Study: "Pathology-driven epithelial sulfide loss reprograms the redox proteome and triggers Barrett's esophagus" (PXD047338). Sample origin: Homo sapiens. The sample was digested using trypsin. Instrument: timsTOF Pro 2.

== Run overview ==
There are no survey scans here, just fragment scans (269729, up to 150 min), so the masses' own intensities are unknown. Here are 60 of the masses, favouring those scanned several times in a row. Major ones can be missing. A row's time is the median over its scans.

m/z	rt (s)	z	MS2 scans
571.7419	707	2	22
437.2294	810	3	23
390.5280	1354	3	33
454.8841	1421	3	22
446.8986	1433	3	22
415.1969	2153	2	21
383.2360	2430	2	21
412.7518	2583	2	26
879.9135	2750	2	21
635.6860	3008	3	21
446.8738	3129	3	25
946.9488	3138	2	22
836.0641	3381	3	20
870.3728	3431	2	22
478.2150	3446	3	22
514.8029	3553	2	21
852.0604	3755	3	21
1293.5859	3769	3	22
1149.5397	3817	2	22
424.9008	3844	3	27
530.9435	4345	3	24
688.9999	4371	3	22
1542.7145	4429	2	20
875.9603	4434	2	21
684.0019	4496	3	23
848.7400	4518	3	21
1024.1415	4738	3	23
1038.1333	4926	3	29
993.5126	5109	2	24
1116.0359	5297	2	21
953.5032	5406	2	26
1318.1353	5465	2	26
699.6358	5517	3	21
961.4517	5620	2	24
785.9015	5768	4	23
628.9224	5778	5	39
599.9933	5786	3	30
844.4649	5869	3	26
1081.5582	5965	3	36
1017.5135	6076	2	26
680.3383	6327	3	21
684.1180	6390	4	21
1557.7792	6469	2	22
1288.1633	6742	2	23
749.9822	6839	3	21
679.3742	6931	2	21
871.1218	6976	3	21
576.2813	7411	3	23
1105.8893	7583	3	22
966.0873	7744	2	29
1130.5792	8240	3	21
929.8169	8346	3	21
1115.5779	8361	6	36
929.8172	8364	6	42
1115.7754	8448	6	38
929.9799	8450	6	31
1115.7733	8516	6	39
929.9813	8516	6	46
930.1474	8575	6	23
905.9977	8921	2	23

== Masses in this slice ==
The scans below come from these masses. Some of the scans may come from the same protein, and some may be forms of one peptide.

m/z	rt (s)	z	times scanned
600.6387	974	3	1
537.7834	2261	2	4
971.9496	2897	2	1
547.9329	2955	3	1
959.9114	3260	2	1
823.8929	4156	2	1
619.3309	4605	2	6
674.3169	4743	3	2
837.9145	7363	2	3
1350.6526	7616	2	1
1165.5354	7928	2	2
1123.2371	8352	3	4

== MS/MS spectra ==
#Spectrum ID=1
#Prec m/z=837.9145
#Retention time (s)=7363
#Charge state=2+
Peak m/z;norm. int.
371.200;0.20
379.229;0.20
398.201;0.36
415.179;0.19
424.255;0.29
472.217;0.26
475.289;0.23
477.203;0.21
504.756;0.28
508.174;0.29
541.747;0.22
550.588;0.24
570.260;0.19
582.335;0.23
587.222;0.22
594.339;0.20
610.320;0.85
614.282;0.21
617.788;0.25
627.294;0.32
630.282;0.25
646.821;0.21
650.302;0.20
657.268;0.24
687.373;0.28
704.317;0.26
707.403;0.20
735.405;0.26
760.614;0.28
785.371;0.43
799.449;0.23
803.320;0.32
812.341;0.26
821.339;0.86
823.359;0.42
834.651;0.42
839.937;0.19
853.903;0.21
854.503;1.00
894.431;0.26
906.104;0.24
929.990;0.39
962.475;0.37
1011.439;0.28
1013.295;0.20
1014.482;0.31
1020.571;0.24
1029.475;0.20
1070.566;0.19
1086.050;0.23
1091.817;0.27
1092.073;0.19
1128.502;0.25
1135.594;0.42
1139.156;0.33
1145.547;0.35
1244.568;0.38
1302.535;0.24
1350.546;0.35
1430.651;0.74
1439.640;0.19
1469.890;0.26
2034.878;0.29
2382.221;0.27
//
Call: NTSIEEM[Oxidation]PLNVADLI
Estimated confidence: 0.60
Source protein: Eukaryotic initiation factor 4A-I (EIF4A1, P60842), if the peptide is right
Fragment ions: b4-H2O+ at 398.201, internal PLNV at 424.255, internal PLNVAD at 610.320, b6-NH3+ at 657.268, b7-H2O+ at 803.320, b7+ at 821.339, y8+ at 854.503, b10-NH3+ at 1128.502, b11+ at 1244.568, b13+ at 1430.651

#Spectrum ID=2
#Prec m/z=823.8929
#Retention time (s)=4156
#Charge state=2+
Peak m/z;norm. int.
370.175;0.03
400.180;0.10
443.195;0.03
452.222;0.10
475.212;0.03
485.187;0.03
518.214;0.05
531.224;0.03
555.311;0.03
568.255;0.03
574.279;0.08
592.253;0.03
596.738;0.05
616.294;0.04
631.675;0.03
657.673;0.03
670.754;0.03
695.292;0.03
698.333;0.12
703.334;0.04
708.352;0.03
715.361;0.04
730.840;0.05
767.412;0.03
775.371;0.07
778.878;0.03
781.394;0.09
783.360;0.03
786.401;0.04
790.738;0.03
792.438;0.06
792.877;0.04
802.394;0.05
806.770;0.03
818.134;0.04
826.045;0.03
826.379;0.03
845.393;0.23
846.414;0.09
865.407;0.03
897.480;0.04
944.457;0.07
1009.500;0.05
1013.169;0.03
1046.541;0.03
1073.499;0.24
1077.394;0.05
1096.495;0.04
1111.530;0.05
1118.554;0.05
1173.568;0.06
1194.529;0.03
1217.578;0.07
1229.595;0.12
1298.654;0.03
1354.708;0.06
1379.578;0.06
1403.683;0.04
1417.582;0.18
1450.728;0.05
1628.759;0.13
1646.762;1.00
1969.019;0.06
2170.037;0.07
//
Call: VSGSSGVEVFM[Oxidation]VYNR
Estimated confidence: 0.99
Source protein: Protein-arginine deiminase type-1 (PADI1, Q9ULC6)
Fragment ions: b5-H2O+ at 400.180, y3+ at 452.222, b6+ at 475.212, b7+ at 574.279, y5+ at 698.333, b8+ at 703.334, y13++ at 730.840, y6-CH4SO+ at 781.394, b9+ at 802.394, y6+ at 845.393, y7+ at 944.457, y8-CH4SO+ at 1009.500, y8+ at 1073.499, b11+ at 1096.495, y10+ at 1229.595

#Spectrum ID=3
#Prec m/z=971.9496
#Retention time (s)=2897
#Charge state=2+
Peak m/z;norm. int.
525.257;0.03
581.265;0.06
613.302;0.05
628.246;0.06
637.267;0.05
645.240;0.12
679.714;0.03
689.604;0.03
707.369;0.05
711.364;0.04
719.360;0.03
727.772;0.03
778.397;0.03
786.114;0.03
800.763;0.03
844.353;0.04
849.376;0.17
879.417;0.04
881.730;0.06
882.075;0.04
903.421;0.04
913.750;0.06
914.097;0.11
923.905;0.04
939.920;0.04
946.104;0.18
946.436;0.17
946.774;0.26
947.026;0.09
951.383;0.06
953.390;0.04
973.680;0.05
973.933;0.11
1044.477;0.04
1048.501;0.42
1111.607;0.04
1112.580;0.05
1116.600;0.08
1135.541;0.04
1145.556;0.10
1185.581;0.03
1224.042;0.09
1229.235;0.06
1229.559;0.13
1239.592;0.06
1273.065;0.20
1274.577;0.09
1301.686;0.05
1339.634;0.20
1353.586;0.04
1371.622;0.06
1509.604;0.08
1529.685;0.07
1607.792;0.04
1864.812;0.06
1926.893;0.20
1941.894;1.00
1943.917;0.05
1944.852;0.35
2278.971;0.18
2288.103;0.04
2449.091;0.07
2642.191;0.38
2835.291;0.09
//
Call: no peptide assigned

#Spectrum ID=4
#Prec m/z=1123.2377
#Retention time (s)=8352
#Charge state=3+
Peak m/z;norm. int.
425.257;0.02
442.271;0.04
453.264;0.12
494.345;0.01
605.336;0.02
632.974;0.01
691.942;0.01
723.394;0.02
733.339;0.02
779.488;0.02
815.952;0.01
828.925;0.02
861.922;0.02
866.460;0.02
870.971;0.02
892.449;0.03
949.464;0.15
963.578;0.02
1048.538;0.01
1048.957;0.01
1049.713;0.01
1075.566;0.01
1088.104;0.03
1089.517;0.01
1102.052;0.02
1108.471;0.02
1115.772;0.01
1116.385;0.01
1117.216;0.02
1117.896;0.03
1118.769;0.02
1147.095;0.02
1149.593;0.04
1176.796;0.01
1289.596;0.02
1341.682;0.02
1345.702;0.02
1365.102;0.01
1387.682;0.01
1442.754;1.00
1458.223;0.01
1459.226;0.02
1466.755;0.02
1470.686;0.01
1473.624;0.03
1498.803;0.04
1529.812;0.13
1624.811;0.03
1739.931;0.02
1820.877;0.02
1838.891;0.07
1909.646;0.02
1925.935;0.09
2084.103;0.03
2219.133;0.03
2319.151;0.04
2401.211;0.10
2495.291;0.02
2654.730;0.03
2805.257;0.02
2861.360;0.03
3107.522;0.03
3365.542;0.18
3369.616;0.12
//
Call: EIPLPGPSSLDSFGNLDVSPPVTVGGTEYPLGR
Estimated confidence: 0.90
Source protein: Protein-arginine deiminase type-1 (PADI1, Q9ULC6)
Fragment ions: y4-NH3+ at 425.257, y4+ at 442.271, b4+ at 453.264, y5+ at 605.336, y8+ at 892.449, y9+ at 949.464, y10+ at 1048.538, p-H2O+++ at 1117.216, y11+ at 1149.593, y13+ at 1345.702, y14+ at 1442.754, y29++ at 1458.223, y15+ at 1529.812, b16+ at 1624.811, b18-H2O+ at 1820.877, b18+ at 1838.891, b19+ at 1925.935, b22+ at 2219.133, b24-H2O+ at 2401.211, y31-H2O+ at 3107.522

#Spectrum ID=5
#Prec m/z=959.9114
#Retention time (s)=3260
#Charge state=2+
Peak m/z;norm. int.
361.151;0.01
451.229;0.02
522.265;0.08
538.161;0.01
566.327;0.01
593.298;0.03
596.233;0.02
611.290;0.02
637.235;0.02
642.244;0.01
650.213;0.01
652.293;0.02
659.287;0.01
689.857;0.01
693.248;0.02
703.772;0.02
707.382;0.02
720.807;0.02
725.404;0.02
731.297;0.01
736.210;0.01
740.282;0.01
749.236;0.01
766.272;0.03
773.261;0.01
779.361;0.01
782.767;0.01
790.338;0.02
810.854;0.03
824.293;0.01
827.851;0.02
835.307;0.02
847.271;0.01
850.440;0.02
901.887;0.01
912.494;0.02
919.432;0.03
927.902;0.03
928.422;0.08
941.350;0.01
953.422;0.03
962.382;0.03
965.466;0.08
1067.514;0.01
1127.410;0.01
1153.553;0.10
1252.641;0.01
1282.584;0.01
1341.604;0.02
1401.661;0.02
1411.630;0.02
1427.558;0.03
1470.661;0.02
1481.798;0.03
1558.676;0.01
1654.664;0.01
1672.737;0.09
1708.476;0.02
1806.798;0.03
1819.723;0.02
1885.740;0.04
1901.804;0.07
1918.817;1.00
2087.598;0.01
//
Call: VM[Oxidation]NM[Oxidation]EESNNGSLSAEFK
Estimated confidence: 0.90
Source protein: Signal transducer and activator of transcription 3 (STAT3, P40763)
Fragment ions: b3+ at 361.151, b5+ at 637.235, b6-NH3+ at 749.236, b6+ at 766.272, y15-H2O++ at 827.851, b7-H2O+ at 835.307, y11+ at 1153.553, y12+ at 1282.584, y13+ at 1411.630, y14+ at 1558.676, y15+ at 1672.737, y16+ at 1819.723, p+ at 1918.817

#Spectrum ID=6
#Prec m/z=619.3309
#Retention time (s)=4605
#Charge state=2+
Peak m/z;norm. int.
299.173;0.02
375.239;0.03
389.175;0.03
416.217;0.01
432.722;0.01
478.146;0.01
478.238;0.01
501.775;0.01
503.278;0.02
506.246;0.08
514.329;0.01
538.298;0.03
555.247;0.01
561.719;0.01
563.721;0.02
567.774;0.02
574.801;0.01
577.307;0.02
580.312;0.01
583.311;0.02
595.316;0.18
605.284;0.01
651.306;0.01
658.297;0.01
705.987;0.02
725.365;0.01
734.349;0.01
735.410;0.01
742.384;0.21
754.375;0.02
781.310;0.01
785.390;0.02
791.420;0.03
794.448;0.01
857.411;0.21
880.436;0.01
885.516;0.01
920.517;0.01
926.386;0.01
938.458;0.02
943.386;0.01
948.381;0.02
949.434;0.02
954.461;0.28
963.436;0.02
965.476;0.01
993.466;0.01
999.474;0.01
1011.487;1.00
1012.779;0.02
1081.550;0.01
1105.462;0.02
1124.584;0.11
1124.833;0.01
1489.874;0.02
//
Call: ILGPDFGYVTR
Estimated confidence: 0.98
Source protein: Protein-arginine deiminase type-1 (PADI1, Q9ULC6) (or a close relative)
Fragment ions: y3+ at 375.239, y9++ at 506.246, y4+ at 538.298, y5-H2O+ at 577.307, y5+ at 595.316, y6-NH3+ at 725.365, y6+ at 742.384, y7+ at 857.411, y8+ at 954.461, y9-H2O+ at 993.466, y9+ at 1011.487, y10+ at 1124.584

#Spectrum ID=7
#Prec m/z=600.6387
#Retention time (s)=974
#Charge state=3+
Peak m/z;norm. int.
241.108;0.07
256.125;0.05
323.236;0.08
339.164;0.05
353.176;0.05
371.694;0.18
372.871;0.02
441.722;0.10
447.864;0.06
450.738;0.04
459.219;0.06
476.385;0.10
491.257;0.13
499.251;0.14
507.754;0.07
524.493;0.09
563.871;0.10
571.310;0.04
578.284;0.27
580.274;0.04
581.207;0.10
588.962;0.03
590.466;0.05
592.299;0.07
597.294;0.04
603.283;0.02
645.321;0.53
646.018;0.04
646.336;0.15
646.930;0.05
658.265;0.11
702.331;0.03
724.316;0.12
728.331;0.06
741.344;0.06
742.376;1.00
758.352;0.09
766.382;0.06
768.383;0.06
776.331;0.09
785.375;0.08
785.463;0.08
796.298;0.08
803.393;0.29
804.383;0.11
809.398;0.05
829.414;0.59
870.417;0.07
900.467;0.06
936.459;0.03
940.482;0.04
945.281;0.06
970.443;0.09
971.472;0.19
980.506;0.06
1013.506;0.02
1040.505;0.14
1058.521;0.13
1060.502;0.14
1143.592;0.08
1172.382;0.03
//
Call: STKPNSSTPASPPGTASGR
Estimated confidence: 0.90
Source protein: B-cell linker protein (BLNK, Q8WV28)
Fragment ions: b5-NH3++ at 256.125, internal SPPG at 339.164, y8++ at 371.694, b9-H2O++ at 441.722, y10++ at 450.738, y5+ at 491.257, y11++ at 499.251, b12++ at 578.284, b6-H2O+ at 597.294, y7+ at 645.321, b7+ at 702.331, y8+ at 742.376, b8-H2O+ at 785.375, b8+ at 803.393, b18-H2O++ at 804.383, y9+ at 829.414, y10+ at 900.467, b10+ at 971.472, b11-H2O+ at 1040.505, b11+ at 1058.521

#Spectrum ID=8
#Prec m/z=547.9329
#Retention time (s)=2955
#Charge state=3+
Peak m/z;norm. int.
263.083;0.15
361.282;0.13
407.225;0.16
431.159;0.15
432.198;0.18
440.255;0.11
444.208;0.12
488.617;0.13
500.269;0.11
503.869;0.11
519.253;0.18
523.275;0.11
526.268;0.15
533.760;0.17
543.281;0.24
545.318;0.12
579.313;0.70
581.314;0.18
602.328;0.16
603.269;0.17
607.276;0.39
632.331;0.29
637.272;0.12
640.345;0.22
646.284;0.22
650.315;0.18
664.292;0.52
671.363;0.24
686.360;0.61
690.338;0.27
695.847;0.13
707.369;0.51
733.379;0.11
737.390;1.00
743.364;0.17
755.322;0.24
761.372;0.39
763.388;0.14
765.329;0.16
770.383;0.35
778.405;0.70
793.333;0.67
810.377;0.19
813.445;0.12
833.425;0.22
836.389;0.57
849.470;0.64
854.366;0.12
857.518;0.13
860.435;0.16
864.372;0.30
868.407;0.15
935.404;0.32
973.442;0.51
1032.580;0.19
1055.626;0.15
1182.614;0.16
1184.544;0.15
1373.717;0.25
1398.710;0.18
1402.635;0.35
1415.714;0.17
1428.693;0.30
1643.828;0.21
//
Call: KEEGYGEAAQFDGLK
Estimated confidence: 0.99
Source protein: Protein-arginine deiminase type-1 (PADI1, Q9ULC6)
Fragment ions: b4+ at 444.208, y5+ at 579.313, b5+ at 607.276, b6-H2O+ at 646.284, b6+ at 664.292, y6-NH3+ at 690.338, y6+ at 707.369, y7+ at 778.405, b7+ at 793.333, b8+ at 864.372, b9+ at 935.404

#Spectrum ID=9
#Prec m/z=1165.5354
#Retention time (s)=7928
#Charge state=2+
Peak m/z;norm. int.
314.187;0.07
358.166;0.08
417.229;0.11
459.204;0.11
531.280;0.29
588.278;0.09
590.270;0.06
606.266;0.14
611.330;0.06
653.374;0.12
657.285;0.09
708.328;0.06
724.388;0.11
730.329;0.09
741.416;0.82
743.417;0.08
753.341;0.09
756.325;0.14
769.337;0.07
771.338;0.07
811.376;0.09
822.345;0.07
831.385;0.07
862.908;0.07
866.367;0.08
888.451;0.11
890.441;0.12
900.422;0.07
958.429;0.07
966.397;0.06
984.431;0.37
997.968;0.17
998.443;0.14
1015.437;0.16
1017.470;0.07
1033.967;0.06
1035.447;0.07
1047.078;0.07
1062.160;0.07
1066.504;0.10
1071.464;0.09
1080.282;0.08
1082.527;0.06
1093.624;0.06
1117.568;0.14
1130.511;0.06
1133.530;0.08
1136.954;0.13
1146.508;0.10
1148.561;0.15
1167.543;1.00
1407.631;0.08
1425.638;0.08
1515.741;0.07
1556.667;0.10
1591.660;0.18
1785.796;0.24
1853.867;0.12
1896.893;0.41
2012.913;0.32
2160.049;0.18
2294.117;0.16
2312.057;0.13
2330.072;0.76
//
Call: DIETFYNTSIEEM[Oxidation]PLNVADL
Estimated confidence: 0.99
Source protein: Eukaryotic initiation factor 4A-I (EIF4A1, P60842)
Fragment ions: b3+ at 358.166, y4+ at 417.229, b4+ at 459.204, y5+ at 531.280, b5-H2O+ at 588.278, b5+ at 606.266, y7-NH3+ at 724.388, y7+ at 741.416, b6+ at 769.337, b7-NH3+ at 866.367, y8+ at 888.451, b8+ at 984.431, b9+ at 1071.464, b10-NH3+ at 1167.543, y16-H2O+ at 1853.867, b17+ at 2012.913, p+ at 2330.072

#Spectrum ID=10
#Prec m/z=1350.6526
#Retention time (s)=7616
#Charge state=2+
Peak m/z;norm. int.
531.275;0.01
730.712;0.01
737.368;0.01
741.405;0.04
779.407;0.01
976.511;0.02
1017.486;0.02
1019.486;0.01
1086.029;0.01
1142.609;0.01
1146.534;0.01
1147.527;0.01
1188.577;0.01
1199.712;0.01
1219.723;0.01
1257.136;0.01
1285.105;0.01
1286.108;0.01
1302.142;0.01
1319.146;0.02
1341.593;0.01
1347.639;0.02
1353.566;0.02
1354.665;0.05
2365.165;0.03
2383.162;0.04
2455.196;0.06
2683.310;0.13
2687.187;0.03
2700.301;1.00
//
Relative to scan 9, the neutral mass is about 370.23 Da heavier. Shared peaks include scan 9's y5+ and y7+. Moved by the same mass: scan 9's b5+ to 976.511 (b8+ here), b8+ to 1354.665 (b11+ here), b17+ to 2383.162 (b20+ here).
Call: TLRDIETFYNTSIEEM[Oxidation]PLNVADL
Estimated confidence: 0.90
Source protein: Eukaryotic initiation factor 4A-I (EIF4A1, P60842)
Fragment ions: y5+ at 531.275, y7+ at 741.405, b8+ at 976.511, y9+ at 1017.486, y10+ at 1146.534, b22++ at 1285.105, b11+ at 1354.665, b20-H2O+ at 2365.165, b20+ at 2383.162, p+ at 2700.301

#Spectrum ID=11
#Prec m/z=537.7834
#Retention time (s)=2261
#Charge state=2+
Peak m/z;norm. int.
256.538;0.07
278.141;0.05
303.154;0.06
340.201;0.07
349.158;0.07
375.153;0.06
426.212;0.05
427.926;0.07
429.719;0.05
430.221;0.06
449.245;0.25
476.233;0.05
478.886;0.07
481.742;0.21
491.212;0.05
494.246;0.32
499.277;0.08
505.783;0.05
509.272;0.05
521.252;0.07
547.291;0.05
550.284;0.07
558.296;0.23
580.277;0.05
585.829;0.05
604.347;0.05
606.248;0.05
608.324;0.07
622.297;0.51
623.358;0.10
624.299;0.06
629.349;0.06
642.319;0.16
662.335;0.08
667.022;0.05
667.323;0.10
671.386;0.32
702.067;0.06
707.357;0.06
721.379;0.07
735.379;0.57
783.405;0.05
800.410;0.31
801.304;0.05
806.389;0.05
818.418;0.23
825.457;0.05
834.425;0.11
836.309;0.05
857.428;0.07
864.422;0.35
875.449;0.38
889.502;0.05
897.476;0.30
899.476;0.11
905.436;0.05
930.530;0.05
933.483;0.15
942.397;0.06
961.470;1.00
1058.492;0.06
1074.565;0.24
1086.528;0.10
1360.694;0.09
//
Call: IPEIQATM[Oxidation]R
Estimated confidence: 0.99
Source protein: Charged multivesicular body protein 3 (CHMP3, Q9Y3E7)
Fragment ions: y4-H2O+ at 476.233, p-CH4SO++ at 505.783, y5-CH4SO+ at 558.296, y5+ at 622.297, y6-CH4SO+ at 671.386, y6+ at 735.379, y7+ at 864.422, y8-CH4SO+ at 897.476, y8+ at 961.470, p+ at 1074.565

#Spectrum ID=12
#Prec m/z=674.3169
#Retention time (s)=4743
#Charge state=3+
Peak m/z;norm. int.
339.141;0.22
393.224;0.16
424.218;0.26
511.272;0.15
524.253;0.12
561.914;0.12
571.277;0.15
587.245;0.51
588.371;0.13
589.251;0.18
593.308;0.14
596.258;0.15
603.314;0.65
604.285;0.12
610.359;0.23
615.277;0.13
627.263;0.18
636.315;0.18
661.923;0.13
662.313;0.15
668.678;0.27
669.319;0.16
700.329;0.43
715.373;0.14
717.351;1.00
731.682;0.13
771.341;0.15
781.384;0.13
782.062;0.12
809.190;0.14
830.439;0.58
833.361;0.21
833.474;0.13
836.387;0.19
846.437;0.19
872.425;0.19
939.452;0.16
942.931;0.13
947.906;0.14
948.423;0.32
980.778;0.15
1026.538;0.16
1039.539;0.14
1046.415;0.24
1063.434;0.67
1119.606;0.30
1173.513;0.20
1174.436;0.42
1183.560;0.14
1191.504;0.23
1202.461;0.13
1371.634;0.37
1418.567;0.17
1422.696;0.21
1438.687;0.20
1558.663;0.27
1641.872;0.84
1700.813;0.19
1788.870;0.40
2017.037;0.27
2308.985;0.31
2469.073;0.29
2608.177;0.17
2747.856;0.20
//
Call: M[Oxidation]KVVENLQDDFDFNYK
Estimated confidence: 0.90
Source protein: Signal transducer and activator of transcription 3 (STAT3, P40763)
Fragment ions: y3+ at 424.218, y4+ at 571.277, y9-H2O++ at 587.245, y9++ at 596.258, b5+ at 603.314, b6-NH3+ at 700.329, b6+ at 717.351, b7+ at 830.439, y7+ at 948.423, y8-NH3+ at 1046.415, y8+ at 1063.434, y9+ at 1191.504

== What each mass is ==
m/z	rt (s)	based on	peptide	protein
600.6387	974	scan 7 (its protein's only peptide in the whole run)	STKPNSSTPASPPGTASGR	BLNK (rests on one peptide)
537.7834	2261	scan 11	IPEIQATM[Oxidation]R	CHMP3
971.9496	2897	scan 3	no label	-
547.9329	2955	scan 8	KEEGYGEAAQFDGLK	PADI1
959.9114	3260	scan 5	VM[Oxidation]NM[Oxidation]EESNNGSLSAEFK	STAT3
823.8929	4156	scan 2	VSGSSGVEVFM[Oxidation]VYNR	PADI1
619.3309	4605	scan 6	ILGPDFGYVTR	PADI1 (or a close relative)
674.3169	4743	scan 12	M[Oxidation]KVVENLQDDFDFNYK	STAT3
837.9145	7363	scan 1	NTSIEEM[Oxidation]PLNVADLI (uncertain)	EIF4A1, if the peptide is right
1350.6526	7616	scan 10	TLRDIETFYNTSIEEM[Oxidation]PLNVADL	EIF4A1
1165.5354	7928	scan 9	DIETFYNTSIEEM[Oxidation]PLNVADL	EIF4A1
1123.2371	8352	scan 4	EIPLPGPSSLDSFGNLDVSPPVTVGGTEYPLGR	PADI1

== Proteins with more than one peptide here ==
- Scans 2, 4, 6 and 8: 4 peptides of Protein-arginine deiminase type-1 (PADI1, Q9ULC6). These scans cover residues 42-56, 386-429 and 506-520 of its 663 residues. 1 of the peptides could also come from a close relative.
- Scans 5 and 12: 2 peptides of Signal transducer and activator of transcription 3 (STAT3, P40763). These scans cover residues 162-177 and 393-409 of its 770 residues.
- Scans 9 and 10: 2 peptides of Eukaryotic initiation factor 4A-I (EIF4A1, P60842). These scans cover residues 383-405 of its 406 residues. Scan 1 may belong here too.